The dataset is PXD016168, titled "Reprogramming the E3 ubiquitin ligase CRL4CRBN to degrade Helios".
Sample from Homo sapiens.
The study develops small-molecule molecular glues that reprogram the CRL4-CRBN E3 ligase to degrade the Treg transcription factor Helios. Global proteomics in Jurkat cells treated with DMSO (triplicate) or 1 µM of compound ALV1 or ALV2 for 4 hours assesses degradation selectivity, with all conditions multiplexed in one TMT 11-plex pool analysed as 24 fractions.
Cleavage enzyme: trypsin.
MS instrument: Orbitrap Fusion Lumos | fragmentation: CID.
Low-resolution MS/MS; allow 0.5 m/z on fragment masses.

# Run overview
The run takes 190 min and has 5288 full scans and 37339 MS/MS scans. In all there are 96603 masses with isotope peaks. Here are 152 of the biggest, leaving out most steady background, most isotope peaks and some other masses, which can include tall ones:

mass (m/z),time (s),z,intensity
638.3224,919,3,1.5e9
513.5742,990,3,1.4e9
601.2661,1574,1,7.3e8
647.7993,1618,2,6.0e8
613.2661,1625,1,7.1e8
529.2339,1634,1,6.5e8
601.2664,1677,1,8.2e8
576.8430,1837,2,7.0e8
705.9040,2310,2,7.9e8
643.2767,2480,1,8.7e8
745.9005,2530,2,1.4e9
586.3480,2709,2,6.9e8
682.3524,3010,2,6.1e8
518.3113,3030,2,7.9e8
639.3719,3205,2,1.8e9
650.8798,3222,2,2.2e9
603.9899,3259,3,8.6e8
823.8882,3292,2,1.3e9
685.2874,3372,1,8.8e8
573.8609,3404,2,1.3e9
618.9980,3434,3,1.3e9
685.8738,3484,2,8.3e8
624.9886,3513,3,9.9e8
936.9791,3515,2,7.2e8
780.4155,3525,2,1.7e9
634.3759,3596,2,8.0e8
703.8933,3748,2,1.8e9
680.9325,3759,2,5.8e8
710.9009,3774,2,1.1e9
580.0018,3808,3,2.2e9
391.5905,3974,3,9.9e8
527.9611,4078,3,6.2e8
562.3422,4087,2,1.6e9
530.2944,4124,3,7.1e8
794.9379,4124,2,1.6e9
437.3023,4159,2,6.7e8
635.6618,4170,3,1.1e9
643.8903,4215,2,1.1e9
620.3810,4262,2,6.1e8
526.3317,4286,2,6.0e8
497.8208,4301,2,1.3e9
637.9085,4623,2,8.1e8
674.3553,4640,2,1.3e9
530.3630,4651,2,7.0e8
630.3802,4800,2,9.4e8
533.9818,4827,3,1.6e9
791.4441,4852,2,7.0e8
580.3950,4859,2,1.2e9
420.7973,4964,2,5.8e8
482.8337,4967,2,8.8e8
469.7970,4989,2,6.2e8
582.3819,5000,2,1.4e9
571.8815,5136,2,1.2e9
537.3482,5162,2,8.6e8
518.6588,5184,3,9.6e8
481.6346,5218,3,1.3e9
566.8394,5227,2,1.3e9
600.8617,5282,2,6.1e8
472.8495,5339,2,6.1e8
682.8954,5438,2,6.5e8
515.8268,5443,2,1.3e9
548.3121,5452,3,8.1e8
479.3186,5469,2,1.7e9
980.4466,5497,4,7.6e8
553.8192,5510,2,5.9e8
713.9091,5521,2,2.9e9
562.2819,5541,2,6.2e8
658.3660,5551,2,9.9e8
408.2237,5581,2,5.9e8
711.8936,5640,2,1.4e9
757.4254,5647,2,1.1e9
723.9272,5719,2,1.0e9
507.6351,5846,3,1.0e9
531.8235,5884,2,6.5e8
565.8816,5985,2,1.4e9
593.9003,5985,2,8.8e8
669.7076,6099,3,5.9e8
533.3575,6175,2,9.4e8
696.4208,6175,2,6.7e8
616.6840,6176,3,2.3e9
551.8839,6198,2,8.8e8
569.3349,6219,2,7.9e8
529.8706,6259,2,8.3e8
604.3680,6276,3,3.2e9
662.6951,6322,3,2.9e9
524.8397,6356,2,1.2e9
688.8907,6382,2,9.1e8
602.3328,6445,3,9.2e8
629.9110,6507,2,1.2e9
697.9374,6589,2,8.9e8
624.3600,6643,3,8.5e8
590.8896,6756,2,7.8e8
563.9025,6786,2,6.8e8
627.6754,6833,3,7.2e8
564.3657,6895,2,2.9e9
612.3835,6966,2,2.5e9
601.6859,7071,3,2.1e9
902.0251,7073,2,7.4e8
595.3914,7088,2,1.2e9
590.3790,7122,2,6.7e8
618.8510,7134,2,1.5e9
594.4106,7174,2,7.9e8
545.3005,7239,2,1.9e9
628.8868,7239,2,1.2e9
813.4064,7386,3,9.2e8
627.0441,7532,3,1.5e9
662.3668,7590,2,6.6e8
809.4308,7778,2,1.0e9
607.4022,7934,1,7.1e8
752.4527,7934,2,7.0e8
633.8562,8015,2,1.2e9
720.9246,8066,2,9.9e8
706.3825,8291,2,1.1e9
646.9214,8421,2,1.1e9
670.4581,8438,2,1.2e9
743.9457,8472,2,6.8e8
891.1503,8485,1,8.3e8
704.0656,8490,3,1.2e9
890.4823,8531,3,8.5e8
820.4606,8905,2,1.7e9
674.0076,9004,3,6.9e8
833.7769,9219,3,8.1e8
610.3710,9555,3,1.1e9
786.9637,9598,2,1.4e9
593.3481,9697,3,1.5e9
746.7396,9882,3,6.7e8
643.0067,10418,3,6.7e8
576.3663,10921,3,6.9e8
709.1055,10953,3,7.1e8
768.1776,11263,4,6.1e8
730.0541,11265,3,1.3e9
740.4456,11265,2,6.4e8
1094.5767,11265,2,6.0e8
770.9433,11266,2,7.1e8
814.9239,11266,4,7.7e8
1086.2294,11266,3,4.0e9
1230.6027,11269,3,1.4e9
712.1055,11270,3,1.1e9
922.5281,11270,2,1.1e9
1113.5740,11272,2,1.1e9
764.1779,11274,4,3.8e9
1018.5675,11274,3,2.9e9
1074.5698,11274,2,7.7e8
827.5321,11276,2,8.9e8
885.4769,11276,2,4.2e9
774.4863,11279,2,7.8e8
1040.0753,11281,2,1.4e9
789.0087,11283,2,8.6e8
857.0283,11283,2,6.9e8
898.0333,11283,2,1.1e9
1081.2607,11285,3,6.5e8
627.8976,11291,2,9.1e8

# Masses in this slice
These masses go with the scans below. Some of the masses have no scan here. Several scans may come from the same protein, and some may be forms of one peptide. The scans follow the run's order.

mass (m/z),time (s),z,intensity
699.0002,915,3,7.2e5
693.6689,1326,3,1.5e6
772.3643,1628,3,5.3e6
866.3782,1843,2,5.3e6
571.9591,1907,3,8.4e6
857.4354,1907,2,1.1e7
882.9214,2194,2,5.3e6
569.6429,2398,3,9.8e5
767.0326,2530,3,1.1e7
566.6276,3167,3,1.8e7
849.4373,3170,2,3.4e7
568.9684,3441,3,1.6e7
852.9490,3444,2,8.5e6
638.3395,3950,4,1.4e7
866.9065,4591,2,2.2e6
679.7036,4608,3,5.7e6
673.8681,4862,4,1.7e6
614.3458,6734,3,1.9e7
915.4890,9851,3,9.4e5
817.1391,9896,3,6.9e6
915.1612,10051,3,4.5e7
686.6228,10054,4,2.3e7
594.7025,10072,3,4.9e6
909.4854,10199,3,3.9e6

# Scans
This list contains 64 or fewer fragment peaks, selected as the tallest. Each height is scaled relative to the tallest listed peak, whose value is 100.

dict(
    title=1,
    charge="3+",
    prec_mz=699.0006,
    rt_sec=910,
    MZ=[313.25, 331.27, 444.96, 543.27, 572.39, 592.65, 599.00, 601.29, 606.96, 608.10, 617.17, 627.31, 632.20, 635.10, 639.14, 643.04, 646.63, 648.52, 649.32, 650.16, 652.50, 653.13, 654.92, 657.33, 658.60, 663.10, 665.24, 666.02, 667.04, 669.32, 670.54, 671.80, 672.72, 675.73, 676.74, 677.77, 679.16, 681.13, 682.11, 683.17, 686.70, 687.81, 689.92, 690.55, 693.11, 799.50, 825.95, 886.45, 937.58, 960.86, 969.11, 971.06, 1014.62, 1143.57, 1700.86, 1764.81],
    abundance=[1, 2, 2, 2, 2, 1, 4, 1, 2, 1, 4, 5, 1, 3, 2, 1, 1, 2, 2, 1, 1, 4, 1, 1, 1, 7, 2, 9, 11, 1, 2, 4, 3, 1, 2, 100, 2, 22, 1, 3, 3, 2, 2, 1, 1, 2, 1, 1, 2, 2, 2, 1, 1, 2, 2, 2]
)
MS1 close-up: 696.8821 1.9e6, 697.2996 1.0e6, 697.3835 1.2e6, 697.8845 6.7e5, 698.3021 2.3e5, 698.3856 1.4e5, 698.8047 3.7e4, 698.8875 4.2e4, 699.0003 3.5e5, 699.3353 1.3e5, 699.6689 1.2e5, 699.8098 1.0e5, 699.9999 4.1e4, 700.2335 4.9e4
Candidate: [TMT6plex]-GAGQQQSQEMM[Oxidation]EVDRR
Confidence in the match: uncertain, 45%
Close rivals: [TMT6plex]-GAGQQQSQEM[Oxidation]MEVDRR, uncertain, 40%
Annotation, taking the likeliest candidate: b9(2+) (572.39), y2 (331.27), b9 (1143.57), b14 (1764.81)

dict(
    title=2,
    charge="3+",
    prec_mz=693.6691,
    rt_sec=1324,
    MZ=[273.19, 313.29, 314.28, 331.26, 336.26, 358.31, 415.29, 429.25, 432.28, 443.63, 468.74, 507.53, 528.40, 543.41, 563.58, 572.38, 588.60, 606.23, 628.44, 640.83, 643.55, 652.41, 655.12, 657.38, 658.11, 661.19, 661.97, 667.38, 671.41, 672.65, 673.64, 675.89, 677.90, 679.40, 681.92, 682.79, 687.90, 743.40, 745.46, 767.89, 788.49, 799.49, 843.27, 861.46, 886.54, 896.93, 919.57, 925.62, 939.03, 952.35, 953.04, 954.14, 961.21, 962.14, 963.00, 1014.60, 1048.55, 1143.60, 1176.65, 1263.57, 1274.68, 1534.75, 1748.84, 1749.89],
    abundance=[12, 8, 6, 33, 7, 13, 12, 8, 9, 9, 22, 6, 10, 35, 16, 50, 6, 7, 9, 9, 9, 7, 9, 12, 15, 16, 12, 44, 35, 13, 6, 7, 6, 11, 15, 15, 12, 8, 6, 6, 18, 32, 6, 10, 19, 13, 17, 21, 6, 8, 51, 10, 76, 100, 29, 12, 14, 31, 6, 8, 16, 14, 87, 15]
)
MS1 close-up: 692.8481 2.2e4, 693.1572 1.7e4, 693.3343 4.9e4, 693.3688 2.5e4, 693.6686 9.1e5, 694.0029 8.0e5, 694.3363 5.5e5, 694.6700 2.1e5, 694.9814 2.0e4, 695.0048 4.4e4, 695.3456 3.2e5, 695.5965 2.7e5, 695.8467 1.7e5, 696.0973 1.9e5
Candidate: [TMT6plex]-GAGQQQSQEMMEVDRR
Confidence in the match: secure, 99%
Close rivals: none
Annotation: b14 (1748.84), b15(2+) (953.04), b9(2+) (572.38), b5 (671.41), b4 (543.41), y2 (331.26), b6 (799.49), b9 (1143.60), y7(2+) (468.74), b7 (886.54), y6-NH3 (788.49), b10 (1274.68), b9-H2O(2+) (563.58), b14+i (1749.89), y8-NH3 (1048.55), b12 (1534.75), b2 (358.31), y15(2+) (896.93), parent-H2O(3+) (687.90), y5-NH3 (657.38), y4(2+) (273.19), b8 (1014.60), b3 (415.29), y14(2+) (861.46), y4-NH3 (528.40), y10(2+) (640.83), y2-H2O (313.29), y3-NH3 (429.25), y10-NH3 (1263.57), b5(2+) (336.26), b12(2+) (767.89), y9-NH3 (1176.65)

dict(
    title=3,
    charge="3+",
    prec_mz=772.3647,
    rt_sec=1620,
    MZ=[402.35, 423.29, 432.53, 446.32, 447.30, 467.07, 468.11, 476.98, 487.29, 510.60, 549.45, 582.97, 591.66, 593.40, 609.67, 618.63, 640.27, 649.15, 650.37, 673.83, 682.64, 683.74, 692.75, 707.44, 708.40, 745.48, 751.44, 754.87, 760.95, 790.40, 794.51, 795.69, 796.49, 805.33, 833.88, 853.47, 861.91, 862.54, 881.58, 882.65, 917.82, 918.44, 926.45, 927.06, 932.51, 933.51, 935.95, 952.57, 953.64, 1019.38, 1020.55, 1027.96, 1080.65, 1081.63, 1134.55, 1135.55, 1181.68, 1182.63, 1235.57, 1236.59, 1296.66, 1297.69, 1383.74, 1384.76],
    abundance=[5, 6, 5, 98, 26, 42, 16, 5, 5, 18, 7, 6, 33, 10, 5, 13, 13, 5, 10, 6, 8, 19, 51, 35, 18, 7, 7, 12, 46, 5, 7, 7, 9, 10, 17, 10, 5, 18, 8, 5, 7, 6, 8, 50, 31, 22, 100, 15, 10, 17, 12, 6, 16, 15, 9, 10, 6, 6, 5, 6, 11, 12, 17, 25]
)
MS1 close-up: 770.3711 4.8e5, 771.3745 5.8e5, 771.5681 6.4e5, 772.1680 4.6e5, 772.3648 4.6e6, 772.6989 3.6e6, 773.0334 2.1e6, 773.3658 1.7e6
Candidate: [TMT6plex]-TAFGTSSAQTDSPQGGM[Oxidation]PSSR
Confidence in the match: secure, 99%
Close rivals: none
Annotation: y4 (446.32), b12(2+) (692.75), y9(2+) (467.07), b5 or y7 (707.44), b10(2+) (591.66), y9 (932.51), y4+i (447.30), y9+i (933.51), y10(2+) (510.60), b15(2+) (833.88), b12 (1383.74), y10 (1019.38), b9 (1080.65), b8 (952.57), y12(2+) (618.63), y10+i (1020.55), b11 (1296.66), y16(2+) or b14(2+) (805.33), b8+i (953.64), y5 (593.40), y6 (650.37), y11 (1134.55), y13(2+) (682.64), b17-H2O(2+) (926.45), b7 (881.58), b3 (549.45), b6 (794.51), b10 (1181.68), y12 (1235.57), b7+i (882.65), b16(2+) (861.91), b11(2+) (649.15), b2 (402.35)

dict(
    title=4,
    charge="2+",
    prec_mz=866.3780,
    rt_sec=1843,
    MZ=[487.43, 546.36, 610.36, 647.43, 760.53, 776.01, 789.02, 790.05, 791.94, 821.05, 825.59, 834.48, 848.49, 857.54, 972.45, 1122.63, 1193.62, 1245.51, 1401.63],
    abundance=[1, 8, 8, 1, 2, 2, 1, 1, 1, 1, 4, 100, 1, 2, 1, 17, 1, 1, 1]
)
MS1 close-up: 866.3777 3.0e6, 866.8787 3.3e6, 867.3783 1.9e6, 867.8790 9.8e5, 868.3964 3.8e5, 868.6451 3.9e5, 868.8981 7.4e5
Candidate: [TMT6plex]-TGVC[Carbamidomethyl]ISC[Carbamidomethyl]DAGM[Oxidation]C[Carbamidomethyl]R
Confidence in the match: secure, 99%
Close rivals: none
Annotation: b8 (1122.63), y5 (610.36), parent-H2O(2+) (857.54), b5 (760.53), b9 (1193.62), b3 (487.43), b4 (647.43)

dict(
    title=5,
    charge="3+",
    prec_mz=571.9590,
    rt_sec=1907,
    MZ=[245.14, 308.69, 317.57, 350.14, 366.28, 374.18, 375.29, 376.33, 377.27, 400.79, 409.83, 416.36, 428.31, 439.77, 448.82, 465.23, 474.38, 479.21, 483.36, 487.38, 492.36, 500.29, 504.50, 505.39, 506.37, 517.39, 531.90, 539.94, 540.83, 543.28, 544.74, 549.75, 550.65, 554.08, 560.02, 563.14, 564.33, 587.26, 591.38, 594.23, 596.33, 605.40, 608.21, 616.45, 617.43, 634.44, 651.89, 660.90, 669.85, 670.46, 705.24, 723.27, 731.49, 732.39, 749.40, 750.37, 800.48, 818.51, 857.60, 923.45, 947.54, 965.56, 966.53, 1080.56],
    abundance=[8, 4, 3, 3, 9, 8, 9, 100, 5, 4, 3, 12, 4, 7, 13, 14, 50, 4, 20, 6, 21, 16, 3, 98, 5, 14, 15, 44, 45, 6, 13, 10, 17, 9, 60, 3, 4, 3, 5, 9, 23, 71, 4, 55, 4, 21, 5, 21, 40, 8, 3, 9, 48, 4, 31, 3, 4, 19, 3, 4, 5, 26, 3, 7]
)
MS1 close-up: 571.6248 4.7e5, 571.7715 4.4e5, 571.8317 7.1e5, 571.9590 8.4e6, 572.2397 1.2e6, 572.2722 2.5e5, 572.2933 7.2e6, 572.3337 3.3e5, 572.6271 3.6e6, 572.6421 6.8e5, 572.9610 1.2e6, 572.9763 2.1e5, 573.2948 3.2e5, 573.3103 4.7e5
Candidate: [TMT6plex]-SVTVDSM[Oxidation]DEEK[TMT6plex]
Confidence in the match: secure, 99%
Close rivals: none
Annotation: y1 (376.33), y2 (505.39), b9(2+) (605.40), b4 (616.45), b7-H2O(2+) (474.38), b5 (731.49), b8(2+) (540.83), b10(2+) (669.85), y4 (749.40), b7 (965.56), b9-H2O(2+) (596.33), y6(2+) (492.36), b10-H2O(2+) (660.90), y3 (634.44), b7(2+) or y6-H2O(2+) (483.36), b6 (818.51), b8-H2O(2+) (531.90), b3 (517.39), y5(2+) (448.82), b2 (416.36), y7(2+) (549.75), b5(2+) (366.28), y4(2+) (375.29), b8 (1080.56), y5-H2O(2+) (439.77), y2-H2O (487.38), b7-H2O (947.54), y2+i (506.37), y1+i (377.27), b6-H2O (800.48), b6-H2O(2+) (400.79), b6(2+) (409.83), y4+i (750.37)

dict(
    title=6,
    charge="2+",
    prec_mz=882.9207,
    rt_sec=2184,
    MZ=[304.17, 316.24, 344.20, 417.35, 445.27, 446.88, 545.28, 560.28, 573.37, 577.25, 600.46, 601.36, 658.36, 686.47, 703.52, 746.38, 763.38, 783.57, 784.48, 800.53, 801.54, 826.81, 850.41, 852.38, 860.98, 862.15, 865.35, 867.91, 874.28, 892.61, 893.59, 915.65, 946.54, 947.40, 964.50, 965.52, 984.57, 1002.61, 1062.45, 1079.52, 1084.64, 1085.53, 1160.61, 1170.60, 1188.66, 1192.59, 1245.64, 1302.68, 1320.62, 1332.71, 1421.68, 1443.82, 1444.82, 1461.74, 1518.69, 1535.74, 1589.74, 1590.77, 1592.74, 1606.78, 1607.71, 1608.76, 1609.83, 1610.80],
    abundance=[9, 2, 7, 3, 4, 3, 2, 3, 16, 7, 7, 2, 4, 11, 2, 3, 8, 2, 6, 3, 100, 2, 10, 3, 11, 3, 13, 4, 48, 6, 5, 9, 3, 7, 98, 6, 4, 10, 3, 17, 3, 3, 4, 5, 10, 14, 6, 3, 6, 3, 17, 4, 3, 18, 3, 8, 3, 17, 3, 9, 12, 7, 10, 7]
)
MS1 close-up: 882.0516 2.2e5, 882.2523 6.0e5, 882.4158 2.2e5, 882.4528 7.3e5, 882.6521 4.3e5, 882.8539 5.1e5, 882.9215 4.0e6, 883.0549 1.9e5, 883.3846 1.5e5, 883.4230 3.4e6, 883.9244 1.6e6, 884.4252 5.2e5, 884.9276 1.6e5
Candidate: [TMT6plex]-NTQIDNSWGSEER
Confidence in the match: secure, 99%
Close rivals: none
Annotation: b5 (801.54), y8 (964.50), parent-H2O(2+) (874.28), b11 (1461.74), y12 (1421.68), b12 (1590.77), y9 (1079.52), b3 (573.37), y10 (1192.59), b4 (686.47), y7 (850.41), b8 (1188.66), b7 (1002.61), b6 (915.65), y2 (304.17), y6 (763.38), y5 (577.25), b1 (344.20), y8-NH3 (947.40), y11 (1320.62), b9 (1245.64), b5-NH3 (784.48), y8+i (965.52), b8-H2O (1170.60), b2 (445.27), a8 (1160.61), b7-H2O (984.57), a4 (658.36), b11-H2O (1443.82), y8-H2O (946.54), b10 (1332.71), y6-NH3 (746.38), y5-NH3 (560.28), y9-NH3 (1062.45), a2 (417.35), y11-H2O (1302.68), a1 (316.24), b5-H2O (783.57)

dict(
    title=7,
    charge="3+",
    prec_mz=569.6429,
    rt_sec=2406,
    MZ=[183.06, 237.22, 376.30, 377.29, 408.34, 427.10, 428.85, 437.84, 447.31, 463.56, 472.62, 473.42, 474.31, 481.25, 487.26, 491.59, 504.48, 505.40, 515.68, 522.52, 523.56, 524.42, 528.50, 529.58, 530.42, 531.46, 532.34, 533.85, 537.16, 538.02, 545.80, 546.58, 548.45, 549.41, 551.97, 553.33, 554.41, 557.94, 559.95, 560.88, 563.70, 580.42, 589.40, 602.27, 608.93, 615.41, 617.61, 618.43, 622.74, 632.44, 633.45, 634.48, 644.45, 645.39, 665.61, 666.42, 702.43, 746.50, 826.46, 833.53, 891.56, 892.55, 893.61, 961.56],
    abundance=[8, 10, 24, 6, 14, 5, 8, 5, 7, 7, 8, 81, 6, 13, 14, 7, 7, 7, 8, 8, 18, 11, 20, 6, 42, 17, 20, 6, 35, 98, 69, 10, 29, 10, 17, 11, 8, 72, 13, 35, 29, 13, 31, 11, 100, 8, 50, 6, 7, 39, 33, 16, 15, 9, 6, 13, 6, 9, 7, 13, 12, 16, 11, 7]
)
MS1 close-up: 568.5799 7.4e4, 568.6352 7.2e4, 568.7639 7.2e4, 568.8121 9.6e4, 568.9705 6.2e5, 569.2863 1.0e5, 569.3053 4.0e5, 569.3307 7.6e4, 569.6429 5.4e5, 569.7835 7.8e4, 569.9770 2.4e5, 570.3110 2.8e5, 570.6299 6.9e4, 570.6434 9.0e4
Candidate: [TMT6plex]-QGISSMQESGPK[TMT6plex]
Confidence in the match: secure, 99%
Close rivals: none
Annotation: b10-H2O(2+) (608.93), y2 (473.42), b8(2+) (545.80), y4 or b10(2+) (617.61), y3 (530.42), b9(2+) (589.40), parent-H2O(3+) (563.70), y1 (376.30), b3 (528.50), y3+i (531.46), b6-H2O(2+) (408.34), b6 (833.53), b11(2+) or y11-H2O(2+) (666.42), b7(2+) (481.25), b9-H2O(2+) (580.42), y2(2+) (237.22), y5 (746.50), y6-H2O(2+) (428.85), b4 (615.41), b7 (961.56), b3+i (529.58), y2+i (474.31), b5 (702.43), y1+i (377.29), y6(2+) (437.84)

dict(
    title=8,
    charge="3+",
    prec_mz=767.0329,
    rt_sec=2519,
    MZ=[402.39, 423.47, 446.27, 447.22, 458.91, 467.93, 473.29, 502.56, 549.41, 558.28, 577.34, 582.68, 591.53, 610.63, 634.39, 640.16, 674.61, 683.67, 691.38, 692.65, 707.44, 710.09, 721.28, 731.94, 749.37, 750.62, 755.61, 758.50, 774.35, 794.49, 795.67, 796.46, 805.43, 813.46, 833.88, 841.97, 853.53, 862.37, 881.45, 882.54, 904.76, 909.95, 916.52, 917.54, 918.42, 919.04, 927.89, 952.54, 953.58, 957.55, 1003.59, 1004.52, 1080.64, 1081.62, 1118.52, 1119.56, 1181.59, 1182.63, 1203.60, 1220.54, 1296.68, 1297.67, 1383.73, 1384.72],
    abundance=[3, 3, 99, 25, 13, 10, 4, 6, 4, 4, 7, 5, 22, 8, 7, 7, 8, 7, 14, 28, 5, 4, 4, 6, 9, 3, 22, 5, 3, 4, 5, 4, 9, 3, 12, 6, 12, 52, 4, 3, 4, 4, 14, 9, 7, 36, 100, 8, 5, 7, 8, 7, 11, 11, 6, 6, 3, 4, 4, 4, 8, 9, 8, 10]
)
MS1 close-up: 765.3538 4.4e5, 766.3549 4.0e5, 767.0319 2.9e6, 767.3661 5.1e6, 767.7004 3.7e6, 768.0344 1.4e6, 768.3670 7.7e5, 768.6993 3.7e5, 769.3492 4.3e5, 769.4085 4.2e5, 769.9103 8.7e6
Relative to scan 3, the neutral mass is about 16.00 Da lighter. Shared peaks include scan 3's b10, b10(2+), b11, b12, b12(2+), b15(2+), b16(2+) and y4. Moved by the same mass, divided by the ion's charge: that scan's y5 to 577.34, y6 to 634.39, y9 to 916.52, y9(2+) to 458.91, y10 to 1003.59.
Candidate: [TMT6plex]-TAFGTSSAQTDSPQGGMPSSR
Confidence in the match: secure, 99%
Close rivals: none
Annotation: b17(2+) (927.89), y4 (446.27), b16(2+) (862.37), b12(2+) (692.65), y4+i (447.22), b10(2+) (591.53), y7 (691.38), y9 (916.52), y9(2+) (458.91), b15(2+) (833.88), b9 (1080.64), y9+i (917.54), y12(2+) (610.63), y13(2+) (674.61), b12 (1383.73), b8 (952.54), y10 (1003.59), b11 (1296.68), y6 (634.39), y5 (577.34), b13-H2O(2+) (731.94), y11 (1118.52), b8+i (953.58), b5 (707.44), b7 (881.45), b6 (794.49), y14(2+) (710.09), b3 (549.41), b2 (402.39), b10 (1181.59)

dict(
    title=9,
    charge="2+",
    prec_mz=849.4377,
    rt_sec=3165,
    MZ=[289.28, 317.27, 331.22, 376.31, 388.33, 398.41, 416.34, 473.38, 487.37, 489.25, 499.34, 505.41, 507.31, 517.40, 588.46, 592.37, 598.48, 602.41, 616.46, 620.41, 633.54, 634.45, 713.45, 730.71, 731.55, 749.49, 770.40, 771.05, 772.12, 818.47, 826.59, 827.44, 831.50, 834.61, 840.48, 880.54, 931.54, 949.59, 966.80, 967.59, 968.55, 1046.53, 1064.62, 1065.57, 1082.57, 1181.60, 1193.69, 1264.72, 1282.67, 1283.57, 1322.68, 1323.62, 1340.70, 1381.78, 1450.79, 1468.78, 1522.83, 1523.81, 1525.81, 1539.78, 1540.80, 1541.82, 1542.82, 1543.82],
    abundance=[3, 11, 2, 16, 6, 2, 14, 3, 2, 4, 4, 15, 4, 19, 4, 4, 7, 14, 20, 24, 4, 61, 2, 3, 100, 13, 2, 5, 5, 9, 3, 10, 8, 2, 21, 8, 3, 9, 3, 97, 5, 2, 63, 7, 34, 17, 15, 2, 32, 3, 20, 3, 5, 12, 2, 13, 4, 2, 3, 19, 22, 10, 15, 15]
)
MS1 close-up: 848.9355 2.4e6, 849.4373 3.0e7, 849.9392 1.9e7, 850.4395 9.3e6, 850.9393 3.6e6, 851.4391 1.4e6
Against scan 5, the neutral mass is about 15.99 Da lighter. Recurring here: that scan's b3, b4, b5, b6, y1, y2, y3 and y4. Shifted by that mass: that scan's b7 to 949.59, b8 to 1064.62.
Candidate: [TMT6plex]-SVTVDSMDEEK[TMT6plex]
Confidence in the match: secure, 99%
Close rivals: none
Annotation: b5 (731.55), y6 (967.59), b8 (1064.62), y3 (634.45), y7 (1082.57), y9 (1282.67), parent-H2O(2+) (840.48), b4 (616.46), b10 (1322.68), b3 (517.40), y8 (1181.60), y1 (376.31), b9 (1193.69), y2 (505.41), b2 (416.34), y4 (749.49), y10 (1381.78), b1 (317.27), b7 (949.59), b6 (818.47), y5 (880.54), b4-H2O (598.48), a2 (388.33), y6+i (968.55), a4 (588.46), b3-H2O (499.34), b7-H2O (931.54), a1 (289.28), y9+i (1283.57), b10+i (1323.62), b2-H2O (398.41), b5-H2O (713.45), y9-H2O (1264.72), y2-H2O (487.37), b8-H2O (1046.53)

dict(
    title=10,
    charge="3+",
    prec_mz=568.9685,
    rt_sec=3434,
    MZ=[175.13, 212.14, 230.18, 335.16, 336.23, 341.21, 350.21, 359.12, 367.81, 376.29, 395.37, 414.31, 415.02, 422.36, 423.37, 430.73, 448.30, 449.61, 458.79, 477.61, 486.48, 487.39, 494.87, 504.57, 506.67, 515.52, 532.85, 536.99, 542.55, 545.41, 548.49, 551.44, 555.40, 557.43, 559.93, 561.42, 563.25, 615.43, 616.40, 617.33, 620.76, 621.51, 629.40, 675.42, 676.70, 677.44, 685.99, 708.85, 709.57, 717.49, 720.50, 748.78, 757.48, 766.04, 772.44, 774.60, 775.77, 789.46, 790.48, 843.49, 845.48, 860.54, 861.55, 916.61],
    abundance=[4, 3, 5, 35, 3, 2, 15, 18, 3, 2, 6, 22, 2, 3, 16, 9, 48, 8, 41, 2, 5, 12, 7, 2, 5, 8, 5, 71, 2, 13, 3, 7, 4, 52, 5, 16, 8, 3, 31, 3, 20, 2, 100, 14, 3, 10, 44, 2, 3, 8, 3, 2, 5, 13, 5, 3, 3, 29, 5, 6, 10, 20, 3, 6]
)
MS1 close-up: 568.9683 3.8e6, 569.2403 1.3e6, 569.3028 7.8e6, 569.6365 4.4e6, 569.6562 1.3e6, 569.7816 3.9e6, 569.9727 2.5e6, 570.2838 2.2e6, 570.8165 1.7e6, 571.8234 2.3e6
Candidate: [TMT6plex]-SAVETQANNLIC[Carbamidomethyl]R
Confidence in the match: secure, 99%
Close rivals: none
Annotation: b10(2+) (629.40), y3 (448.30), b11(2+) (685.99), b7(2+) (458.79), y2 (335.16), b4 (616.40), y6 (789.46), b6-H2O(2+) (414.31), y7 (860.54), b6(2+) (423.37), y4 (561.42), y5 (675.42), y9(2+) (545.41), b12(2+) (766.04), b3 (487.39), b6 (845.48), y7(2+) (430.73), b5 (717.49), parent-H2O(3+) (563.25), y8(2+) (494.87), b7 (916.61), y7-NH3 (843.49), y6(2+) (395.37), y6-NH3 (772.44), y6+i (790.48), y1 (175.13), b4+i (617.33), y7+i (861.55)

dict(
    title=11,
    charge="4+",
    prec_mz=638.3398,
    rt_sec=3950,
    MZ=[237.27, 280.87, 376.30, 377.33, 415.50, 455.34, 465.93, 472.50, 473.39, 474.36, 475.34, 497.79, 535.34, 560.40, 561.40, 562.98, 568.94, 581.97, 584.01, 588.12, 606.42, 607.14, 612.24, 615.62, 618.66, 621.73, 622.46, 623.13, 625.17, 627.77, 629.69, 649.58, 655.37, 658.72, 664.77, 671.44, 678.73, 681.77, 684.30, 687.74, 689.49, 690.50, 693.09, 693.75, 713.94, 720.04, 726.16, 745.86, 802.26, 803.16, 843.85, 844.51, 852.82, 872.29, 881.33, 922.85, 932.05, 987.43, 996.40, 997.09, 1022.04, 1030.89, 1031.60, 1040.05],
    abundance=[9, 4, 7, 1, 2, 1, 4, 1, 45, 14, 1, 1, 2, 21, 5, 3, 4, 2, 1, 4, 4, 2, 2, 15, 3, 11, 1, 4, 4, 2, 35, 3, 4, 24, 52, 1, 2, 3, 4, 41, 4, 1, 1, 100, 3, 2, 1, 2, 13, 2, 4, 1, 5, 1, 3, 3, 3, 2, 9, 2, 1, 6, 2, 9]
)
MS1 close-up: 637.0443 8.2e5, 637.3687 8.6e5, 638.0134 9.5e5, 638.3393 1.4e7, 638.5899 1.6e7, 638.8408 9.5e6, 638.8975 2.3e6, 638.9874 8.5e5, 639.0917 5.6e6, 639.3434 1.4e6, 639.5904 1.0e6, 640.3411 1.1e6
Candidate: [TMT6plex]-WAVSEVQHHDAITGTESPK[TMT6plex]
Confidence in the match: secure, 99%
Close rivals: none
Annotation: b17(3+) (693.75), b16(3+) (664.77), y2 (473.39), b16-H2O(3+) or b16-NH3(3+) (658.72), y3 (560.40), y2+i (474.36), b12(2+) (802.26), b15(3+) (621.73), y2(2+) (237.27), b16(2+) (996.40), y1 (376.30), y3+i (561.40), y4 (689.49), y3(2+) (280.87), b4-H2O (655.37), y4+i (690.50), y1+i (377.33)

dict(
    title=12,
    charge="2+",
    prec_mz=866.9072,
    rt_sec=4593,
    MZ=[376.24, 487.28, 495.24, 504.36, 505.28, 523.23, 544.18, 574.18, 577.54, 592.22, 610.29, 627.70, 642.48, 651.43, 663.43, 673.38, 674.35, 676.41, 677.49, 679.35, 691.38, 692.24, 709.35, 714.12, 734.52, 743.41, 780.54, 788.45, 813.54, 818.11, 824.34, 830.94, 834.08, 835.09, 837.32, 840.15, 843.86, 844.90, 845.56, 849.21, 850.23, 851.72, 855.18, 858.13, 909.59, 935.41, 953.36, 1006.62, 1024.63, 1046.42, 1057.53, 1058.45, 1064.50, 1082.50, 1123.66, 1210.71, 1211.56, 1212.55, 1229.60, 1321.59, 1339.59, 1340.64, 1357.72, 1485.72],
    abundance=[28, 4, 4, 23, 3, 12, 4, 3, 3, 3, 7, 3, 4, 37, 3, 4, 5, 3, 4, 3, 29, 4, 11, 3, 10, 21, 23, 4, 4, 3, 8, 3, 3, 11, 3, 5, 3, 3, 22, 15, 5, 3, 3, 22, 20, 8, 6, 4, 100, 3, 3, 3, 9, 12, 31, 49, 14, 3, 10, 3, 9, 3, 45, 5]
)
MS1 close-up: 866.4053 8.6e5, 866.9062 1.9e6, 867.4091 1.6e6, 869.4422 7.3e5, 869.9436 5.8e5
Candidate: SC[Carbamidomethyl]QFSVDEEFQK[TMT6plex]
Confidence in the match: secure, 99%
Close rivals: none
Annotation: y6 (1024.63), y8 (1210.71), y9 (1357.72), y3 (651.43), y7 (1123.66), b6-H2O (691.38), b3 (376.24), y4 (780.54), y2 (504.36), parent-H2O(2+) (858.13), y10(2+) (743.41), y5 (909.59), b4 (523.23), b9 (1082.50), b6 (709.35), b10 (1229.60), y10-H2O(2+) (734.52), b11-H2O (1339.59), b9-H2O (1064.50), b7 (824.34), b8-H2O (935.41), b5 (610.29), b8 (953.36), y10 (1485.72), a4 (495.24), b6-H2O+i (692.24), y6-H2O (1006.62), b5-H2O (592.22)

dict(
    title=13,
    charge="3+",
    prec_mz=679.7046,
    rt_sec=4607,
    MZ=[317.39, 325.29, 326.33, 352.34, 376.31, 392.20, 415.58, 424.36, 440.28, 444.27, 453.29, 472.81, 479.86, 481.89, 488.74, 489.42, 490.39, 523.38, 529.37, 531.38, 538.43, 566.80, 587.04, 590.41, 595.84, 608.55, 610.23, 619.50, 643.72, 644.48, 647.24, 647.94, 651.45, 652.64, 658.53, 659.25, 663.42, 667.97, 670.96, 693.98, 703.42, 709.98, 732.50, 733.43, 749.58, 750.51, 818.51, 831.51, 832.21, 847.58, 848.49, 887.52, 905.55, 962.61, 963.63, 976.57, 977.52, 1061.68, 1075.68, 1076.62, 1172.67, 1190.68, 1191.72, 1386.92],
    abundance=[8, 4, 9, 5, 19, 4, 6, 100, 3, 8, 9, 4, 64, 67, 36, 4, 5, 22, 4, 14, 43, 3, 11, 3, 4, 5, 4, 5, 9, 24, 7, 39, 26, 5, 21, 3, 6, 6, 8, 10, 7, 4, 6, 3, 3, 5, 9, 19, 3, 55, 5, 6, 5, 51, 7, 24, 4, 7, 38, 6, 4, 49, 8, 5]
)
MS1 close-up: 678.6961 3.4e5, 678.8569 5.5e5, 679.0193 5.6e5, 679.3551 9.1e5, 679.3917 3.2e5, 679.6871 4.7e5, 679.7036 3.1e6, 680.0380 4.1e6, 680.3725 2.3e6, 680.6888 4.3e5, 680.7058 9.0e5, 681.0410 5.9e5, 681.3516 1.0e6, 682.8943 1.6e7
Candidate: [TMT6plex]-TTTGLDSAVDPVQM[Oxidation]K[TMT6plex]
Confidence in the match: secure, 99%
Close rivals: none
Annotation: y5(2+) (424.36), y6(2+) (481.89), b8-H2O(2+) (479.86), y5 (847.58), y6 (962.61), b10 (1190.68), b9(2+) (538.43), b9 (1075.68), b8(2+) (488.74), y3 (651.45), b8 (976.57), b11(2+) (644.48), y2 (523.38), b14(2+) (831.51), y1 (376.31), y7(2+) (531.38), b10-H2O(2+) (587.04), b12(2+) (693.98), b6 (818.51), b7(2+) (453.29), y3(2+) (326.33), b10+i (1191.72), b7-H2O(2+) (444.27), y7 (1061.68), b5 (703.42), y6+i (963.63), y10(2+) (667.97), y4-H2O (732.50), b7-H2O (887.52), b9+i (1076.62), b12 (1386.92), b7 (905.55), y4 (750.51), y3+i (652.64), y5+i (848.49), b9-H2O(2+) (529.37), b10(2+) (595.84), b8+i (977.52), b10-H2O (1172.67), y8(2+) (566.80), b4 (590.41)

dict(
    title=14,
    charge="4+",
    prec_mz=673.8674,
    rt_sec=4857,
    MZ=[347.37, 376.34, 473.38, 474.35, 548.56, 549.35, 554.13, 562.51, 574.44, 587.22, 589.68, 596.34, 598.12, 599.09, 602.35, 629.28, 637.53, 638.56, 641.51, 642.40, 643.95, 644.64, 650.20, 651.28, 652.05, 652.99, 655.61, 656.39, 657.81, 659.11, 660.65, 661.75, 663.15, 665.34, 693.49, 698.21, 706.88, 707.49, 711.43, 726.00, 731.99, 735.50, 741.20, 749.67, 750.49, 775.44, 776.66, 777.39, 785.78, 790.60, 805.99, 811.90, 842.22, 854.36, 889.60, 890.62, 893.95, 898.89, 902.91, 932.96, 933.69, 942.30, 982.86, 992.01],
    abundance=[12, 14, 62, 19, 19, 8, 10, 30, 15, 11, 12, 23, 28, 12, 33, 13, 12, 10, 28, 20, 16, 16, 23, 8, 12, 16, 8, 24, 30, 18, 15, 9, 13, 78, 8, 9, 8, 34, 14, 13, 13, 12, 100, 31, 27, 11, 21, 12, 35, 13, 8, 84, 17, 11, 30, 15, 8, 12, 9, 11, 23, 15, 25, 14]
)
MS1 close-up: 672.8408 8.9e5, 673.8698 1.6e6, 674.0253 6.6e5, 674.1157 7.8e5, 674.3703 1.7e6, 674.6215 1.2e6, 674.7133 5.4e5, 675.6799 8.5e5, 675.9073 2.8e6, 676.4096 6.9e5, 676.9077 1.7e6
Candidate: [TMT6plex]-TSLIMNPHASTN[Deamidated]GQLSVHTPK[TMT6plex]
Confidence in the match: uncertain, 45%
Close rivals: [TMT6plex]-TSLIMNPHASTNGQ[Deamidated]LSVHTPK[TMT6plex], outside chance, 35%; another sequence or form, outside chance, 20%
Annotation, taking the likeliest candidate: y2 (473.38), y13(2+) (785.78), y15(3+) (602.35), b12(2+) (749.67), b8(2+) (562.51), b6 or b15-H2O(2+) (889.60), b10(2+) (641.51), y2+i (474.35), b14(2+) (842.22), y3 (574.44), b16(2+) (942.30), y1 (376.34), y4 (711.43), b5 (775.44)

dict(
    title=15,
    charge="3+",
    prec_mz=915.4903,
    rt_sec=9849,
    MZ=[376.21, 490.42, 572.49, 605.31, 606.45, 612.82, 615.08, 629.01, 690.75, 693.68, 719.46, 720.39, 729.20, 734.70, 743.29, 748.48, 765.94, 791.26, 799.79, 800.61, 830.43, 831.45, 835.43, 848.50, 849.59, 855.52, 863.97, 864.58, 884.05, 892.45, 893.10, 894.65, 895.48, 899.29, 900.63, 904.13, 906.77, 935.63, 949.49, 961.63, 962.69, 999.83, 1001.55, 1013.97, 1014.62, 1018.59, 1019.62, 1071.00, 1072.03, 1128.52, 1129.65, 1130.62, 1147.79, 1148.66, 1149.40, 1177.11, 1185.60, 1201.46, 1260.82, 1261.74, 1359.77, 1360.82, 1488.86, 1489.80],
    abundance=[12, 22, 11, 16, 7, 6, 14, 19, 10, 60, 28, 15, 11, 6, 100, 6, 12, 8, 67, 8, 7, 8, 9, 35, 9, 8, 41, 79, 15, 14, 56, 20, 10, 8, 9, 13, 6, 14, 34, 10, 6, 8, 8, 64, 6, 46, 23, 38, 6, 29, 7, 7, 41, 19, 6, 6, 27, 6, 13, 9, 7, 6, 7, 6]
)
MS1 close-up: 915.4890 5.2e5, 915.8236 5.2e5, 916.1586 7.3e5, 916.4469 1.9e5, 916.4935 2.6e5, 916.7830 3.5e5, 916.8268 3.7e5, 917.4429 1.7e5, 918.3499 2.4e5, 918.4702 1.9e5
Candidate: [TMT6plex]-ELYLSHNGIEVIEGLENN[Deamidated]NK[TMT6plex]
Confidence in the match: probable, 85%
Close rivals: [TMT6plex]-ELYLSHNGIEVIEGLEN[Deamidated]NNK[TMT6plex], outside chance, 10%
Annotation, taking the likeliest candidate: b11(2+) (743.29), b12(2+) (799.79), b16(2+) (1013.97), b10(2+) (693.68), y7 (1018.59), b13(2+) (863.97), y8 (1147.79), b17(2+) (1071.00), y5 (848.50), b15(2+) (949.49), y4 (719.46), y7+i (1019.62), y2 (490.42), y8+i (1148.66), b9(2+) (629.01), y3 (605.31), y4+i (720.39), b14(2+) (892.45), y9 (1260.82), y1 (376.21), b8(2+) (572.49), y6 (961.63), y5+i (849.59), b5 (835.43), y9+i (1261.74), y5-NH3 (831.45), y7-NH3 (1001.55), y3+i (606.45), y5-H2O (830.43), y11 (1488.86), y10 (1359.77), y6+i (962.69), b4 (748.48), y11+i (1489.80), y10+i (1360.82)

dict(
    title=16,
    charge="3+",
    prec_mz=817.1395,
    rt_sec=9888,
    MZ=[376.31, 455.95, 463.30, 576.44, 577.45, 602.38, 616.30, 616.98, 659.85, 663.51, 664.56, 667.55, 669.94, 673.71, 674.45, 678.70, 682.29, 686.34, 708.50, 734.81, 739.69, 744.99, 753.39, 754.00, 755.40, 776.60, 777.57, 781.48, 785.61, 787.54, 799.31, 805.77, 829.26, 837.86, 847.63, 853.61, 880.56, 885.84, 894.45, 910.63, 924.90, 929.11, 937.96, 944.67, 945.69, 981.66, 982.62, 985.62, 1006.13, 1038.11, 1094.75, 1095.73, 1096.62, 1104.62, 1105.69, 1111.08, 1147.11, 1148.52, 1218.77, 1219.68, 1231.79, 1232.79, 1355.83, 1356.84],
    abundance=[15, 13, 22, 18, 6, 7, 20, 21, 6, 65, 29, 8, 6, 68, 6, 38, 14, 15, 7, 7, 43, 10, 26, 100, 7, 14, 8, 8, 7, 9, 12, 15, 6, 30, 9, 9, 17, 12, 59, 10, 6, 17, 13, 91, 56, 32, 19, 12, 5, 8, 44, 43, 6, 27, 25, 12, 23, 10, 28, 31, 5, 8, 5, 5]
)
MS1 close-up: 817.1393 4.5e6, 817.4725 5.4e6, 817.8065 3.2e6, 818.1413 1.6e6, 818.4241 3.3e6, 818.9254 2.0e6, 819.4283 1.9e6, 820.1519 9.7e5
Candidate: [TMT6plex]-PLNLSVGALHNC[Carbamidomethyl]PAISLSK[TMT6plex]
Confidence in the match: secure, 99%
Close rivals: none
Annotation: y7 (944.67), b11(2+) (673.71), y4 (663.51), b15(2+) (894.45), y7+i (945.69), b9 (1094.75), y10(2+) (678.70), b8 (981.66), b14(2+) (837.86), y4+i (664.56), y9 (1218.77), y8 (1104.62), b12(2+) (753.39), y2 (463.30), b10(2+) (616.30), b8+i (982.62), y3 (576.44), y1 (376.31), y5 (776.60), b16(2+) (937.96), b7(2+) (455.95), y13(2+) (799.31), b7 (910.63), y6 (847.63), b6 (853.61), b4 (667.55), y5+i (777.57), y18(3+) (708.50), y3+i (577.45), b10 (1231.79), y10+i (1356.84), y10 (1355.83)

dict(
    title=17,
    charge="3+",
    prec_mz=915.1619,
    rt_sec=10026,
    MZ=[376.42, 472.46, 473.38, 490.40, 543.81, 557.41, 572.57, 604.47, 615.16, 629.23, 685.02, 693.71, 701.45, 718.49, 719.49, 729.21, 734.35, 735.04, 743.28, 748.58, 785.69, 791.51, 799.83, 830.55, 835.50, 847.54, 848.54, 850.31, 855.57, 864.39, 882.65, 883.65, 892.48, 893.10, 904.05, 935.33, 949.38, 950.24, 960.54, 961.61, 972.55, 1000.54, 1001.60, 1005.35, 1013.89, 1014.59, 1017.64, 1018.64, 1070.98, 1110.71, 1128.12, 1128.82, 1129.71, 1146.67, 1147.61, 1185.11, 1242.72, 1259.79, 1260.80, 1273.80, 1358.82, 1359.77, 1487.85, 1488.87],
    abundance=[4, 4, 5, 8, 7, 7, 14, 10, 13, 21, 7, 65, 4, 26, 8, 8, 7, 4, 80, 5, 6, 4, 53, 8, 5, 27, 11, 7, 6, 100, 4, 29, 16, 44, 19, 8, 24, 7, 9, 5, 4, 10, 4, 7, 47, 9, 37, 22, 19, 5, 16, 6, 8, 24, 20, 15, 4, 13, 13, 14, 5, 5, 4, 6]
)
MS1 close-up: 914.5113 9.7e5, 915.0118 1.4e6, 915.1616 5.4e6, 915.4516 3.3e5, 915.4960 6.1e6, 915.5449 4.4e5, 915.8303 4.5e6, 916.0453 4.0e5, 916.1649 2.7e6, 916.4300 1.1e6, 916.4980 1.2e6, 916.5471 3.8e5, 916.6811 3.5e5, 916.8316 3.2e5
Relative to scan 15, this peptide measures about 0.99 Da lighter. Recurring here: scan 15's b12(2+), b13(2+), b14(2+), b15(2+), b16(2+), b17(2+), y1 and y2.
Candidate: [TMT6plex]-ELYLSHNGIEVIEGLENNNK[TMT6plex]
Confidence in the match: secure, 99%
Close rivals: none
Annotation: b13(2+) (864.39), b11(2+) (743.28), b10(2+) (693.71), b12(2+) (799.83), b16(2+) (1013.89), y7 (1017.64), b14-H2O(2+) (883.65), y5 (847.54), y4 (718.49), b15(2+) (949.38), y8 (1146.67), y7+i (1018.64), b9(2+) (629.23), y8+i (1147.61), b17(2+) (1070.98), b14(2+) (892.48), b8(2+) (572.57), y9 (1259.79), y5+i (848.54), y3 (604.47), y7-NH3 (1000.54), y6 (960.54), y8-NH3 (1129.71), y2 (490.40), y4+i (719.49), y5-NH3 (830.55), b7(2+) (543.81), y10 (1358.82), b5 (835.50), y2-NH3 (473.38), y6+i (961.61), y10+i (1359.77), b4 (748.58), y9-NH3 (1242.72), b6 (972.55), y1 (376.42), y7-NH3+i (1001.60), y11 (1487.85), y4-NH3 (701.45)

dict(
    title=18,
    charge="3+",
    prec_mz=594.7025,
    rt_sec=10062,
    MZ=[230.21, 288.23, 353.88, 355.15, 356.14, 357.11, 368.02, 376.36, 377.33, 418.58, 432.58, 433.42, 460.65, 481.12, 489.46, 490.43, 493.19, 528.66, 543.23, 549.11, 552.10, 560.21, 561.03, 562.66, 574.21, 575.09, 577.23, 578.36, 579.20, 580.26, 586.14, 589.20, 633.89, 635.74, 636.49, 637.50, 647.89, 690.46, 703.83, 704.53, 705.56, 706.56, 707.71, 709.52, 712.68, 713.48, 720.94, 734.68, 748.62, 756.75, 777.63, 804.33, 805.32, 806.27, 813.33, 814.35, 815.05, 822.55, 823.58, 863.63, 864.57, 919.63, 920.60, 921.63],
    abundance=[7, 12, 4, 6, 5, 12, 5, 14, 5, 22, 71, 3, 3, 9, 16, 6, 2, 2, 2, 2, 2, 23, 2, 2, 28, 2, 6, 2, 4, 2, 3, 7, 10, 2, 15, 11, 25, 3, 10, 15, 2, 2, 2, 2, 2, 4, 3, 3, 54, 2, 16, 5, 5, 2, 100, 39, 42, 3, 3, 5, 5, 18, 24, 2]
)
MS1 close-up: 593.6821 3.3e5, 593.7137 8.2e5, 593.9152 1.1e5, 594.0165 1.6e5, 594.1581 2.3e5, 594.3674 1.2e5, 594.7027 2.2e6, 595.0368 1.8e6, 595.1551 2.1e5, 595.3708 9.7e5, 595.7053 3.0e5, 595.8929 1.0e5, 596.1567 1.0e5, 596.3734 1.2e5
Candidate: [TMT6plex]-FK[TMT6plex]EPWFLK[TMT6plex]
Confidence in the match: secure, 99%
Close rivals: none
Annotation: b3(2+) (432.58), b5(2+) (574.21), y5 (919.63), y2 (489.46), y3 (636.49), y1 (376.36), y7(2+) or b7(2+) (703.83), b4(2+) (481.12), y2+i (490.43), b3 (863.63), y4 (822.55), b2 (734.68), a2 (706.56)

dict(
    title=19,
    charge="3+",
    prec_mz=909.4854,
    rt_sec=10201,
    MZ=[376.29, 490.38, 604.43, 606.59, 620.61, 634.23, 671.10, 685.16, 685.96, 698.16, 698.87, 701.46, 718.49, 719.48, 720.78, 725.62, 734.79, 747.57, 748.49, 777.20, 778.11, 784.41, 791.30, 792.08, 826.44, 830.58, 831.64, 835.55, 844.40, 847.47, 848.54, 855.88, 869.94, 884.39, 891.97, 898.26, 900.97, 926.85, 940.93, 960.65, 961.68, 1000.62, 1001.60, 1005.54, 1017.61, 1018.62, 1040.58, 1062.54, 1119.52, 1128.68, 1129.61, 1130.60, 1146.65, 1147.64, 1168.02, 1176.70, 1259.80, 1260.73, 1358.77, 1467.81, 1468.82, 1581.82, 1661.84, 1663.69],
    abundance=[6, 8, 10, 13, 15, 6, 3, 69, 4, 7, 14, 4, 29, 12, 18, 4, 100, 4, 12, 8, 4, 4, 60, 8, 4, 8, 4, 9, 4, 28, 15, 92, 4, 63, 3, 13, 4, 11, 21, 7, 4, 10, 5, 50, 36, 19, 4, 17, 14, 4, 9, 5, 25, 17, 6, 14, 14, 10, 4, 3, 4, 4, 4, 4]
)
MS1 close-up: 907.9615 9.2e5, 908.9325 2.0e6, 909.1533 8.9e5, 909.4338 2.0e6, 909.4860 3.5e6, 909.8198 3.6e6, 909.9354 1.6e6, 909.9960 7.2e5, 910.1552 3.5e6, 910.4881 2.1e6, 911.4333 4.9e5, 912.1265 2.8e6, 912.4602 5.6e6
Against scan 17, the neutral mass is about 17.03 Da lighter. Recurring here: scan 17's y3, y4, y5, y6, y7, y8, y9 and y10. Shifted by that mass, divided by the ion's charge: scan 17's b9(2+) to 620.61, b10(2+) to 685.16, b11(2+) to 734.79, b12(2+) to 791.30, b13(2+) to 855.88.
Candidate: [TMT6plex]-ELYLSHN[Ammonia-loss]GIEVIEGLENNNK[TMT6plex]
Confidence in the match: favoured, 70%
Close rivals: another sequence or form, outside chance, 30%
Annotation: b11(2+) (734.79), b13(2+) (855.88), b10(2+) (685.16), b14(2+) (884.39), b12(2+) (791.30), y7 (1017.61), y4 (718.49), y5 (847.47), y8 (1146.65), b15(2+) (940.93), y7+i (1018.62), y8+i (1147.64), b17(2+) (1062.54), b9(2+) (620.61), y5+i (848.54), y9 (1259.80), b4 (748.49), y4+i (719.48), y7-NH3 (1000.62), y9+i (1260.73), y3 (604.43), b5 (835.55), y8-NH3 (1129.61), y2 (490.38), y17(3+) (698.16), y6 (960.65), y1 (376.29), y7-NH3+i (1001.60), y8-NH3+i (1130.60), b11-H2O(2+) (725.62), y6+i (961.68), y10 (1358.77), y4-NH3 (701.46), y10-H2O(2+) (671.10), b11 (1467.81)

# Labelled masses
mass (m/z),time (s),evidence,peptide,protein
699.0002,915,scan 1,[TMT6plex]-GAGQQQSQEMM[Oxidation]EVDRR (site uncertain),PPP1R7
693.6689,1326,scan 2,[TMT6plex]-GAGQQQSQEMMEVDRR,PPP1R7
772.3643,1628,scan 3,[TMT6plex]-TAFGTSSAQTDSPQGGM[Oxidation]PSSR,ZNF217
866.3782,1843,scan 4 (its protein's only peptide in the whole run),[TMT6plex]-TGVC[Carbamidomethyl]ISC[Carbamidomethyl]DAGM[Oxidation]C[Carbamidomethyl]R,PHF14 (rests on one peptide)
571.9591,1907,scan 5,[TMT6plex]-SVTVDSM[Oxidation]DEEK[TMT6plex],GTF2E2
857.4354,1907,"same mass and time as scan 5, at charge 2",[TMT6plex]-SVTVDSM[Oxidation]DEEK[TMT6plex],GTF2E2
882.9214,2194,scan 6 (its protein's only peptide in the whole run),[TMT6plex]-NTQIDNSWGSEER,LGALS9 (rests on one peptide)
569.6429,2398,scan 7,[TMT6plex]-QGISSMQESGPK[TMT6plex],GTF2E2
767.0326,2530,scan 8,[TMT6plex]-TAFGTSSAQTDSPQGGMPSSR,ZNF217
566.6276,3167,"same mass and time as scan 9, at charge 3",[TMT6plex]-SVTVDSMDEEK[TMT6plex],GTF2E2
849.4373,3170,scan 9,[TMT6plex]-SVTVDSMDEEK[TMT6plex],GTF2E2
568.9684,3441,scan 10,[TMT6plex]-SAVETQANNLIC[Carbamidomethyl]R,ZNF217
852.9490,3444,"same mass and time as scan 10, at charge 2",[TMT6plex]-SAVETQANNLIC[Carbamidomethyl]R,ZNF217
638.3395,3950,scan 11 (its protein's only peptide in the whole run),[TMT6plex]-WAVSEVQHHDAITGTESPK[TMT6plex],MAN2B2 (rests on one peptide)
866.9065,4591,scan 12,SC[Carbamidomethyl]QFSVDEEFQK[TMT6plex],GTF2E2
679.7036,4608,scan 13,[TMT6plex]-TTTGLDSAVDPVQM[Oxidation]K[TMT6plex],YME1L1
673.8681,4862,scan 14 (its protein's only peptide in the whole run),[TMT6plex]-TSLIMNPHASTN[Deamidated]GQLSVHTPK[TMT6plex] (only a guess),"FOXP1, if the peptide is right (rests on one peptide)"
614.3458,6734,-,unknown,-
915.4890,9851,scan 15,[TMT6plex]-ELYLSHNGIEVIEGLENN[Deamidated]NK[TMT6plex] (site uncertain),PPP1R7
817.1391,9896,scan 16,[TMT6plex]-PLNLSVGALHNC[Carbamidomethyl]PAISLSK[TMT6plex],ZNF217
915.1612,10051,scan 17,[TMT6plex]-ELYLSHNGIEVIEGLENNNK[TMT6plex],PPP1R7
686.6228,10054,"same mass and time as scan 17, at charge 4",[TMT6plex]-ELYLSHNGIEVIEGLENNNK[TMT6plex],PPP1R7
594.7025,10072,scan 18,[TMT6plex]-FK[TMT6plex]EPWFLK[TMT6plex],ZNF217 (or a close relative)
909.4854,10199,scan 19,[TMT6plex]-ELYLSHN[Ammonia-loss]GIEVIEGLENNNK[TMT6plex] (uncertain),"PPP1R7, if the peptide is right"

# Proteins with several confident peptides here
- Scans 1, 2, 15 and 17: 2 peptides of Protein phosphatase 1 regulatory subunit 7 (PPP1R7, Q15435). These scans cover residues 6-21 and 256-275 of its 360 residues. Scan 19 may belong here too.
- Scans 3, 8, 10, 16 and 18: 4 peptides of Zinc finger protein 217 (ZNF217, O75362). These scans cover residues 165-172, 242-262, 630-642 and 686-704 of its 1048 residues. 1 of the peptides could also come from a close relative.
- Scans 5, 7, 9 and 12: 3 peptides of Transcription initiation factor IIE subunit beta (GTF2E2, P29084). These scans cover residues 207-218, 222-232 and 240-251 of its 291 residues.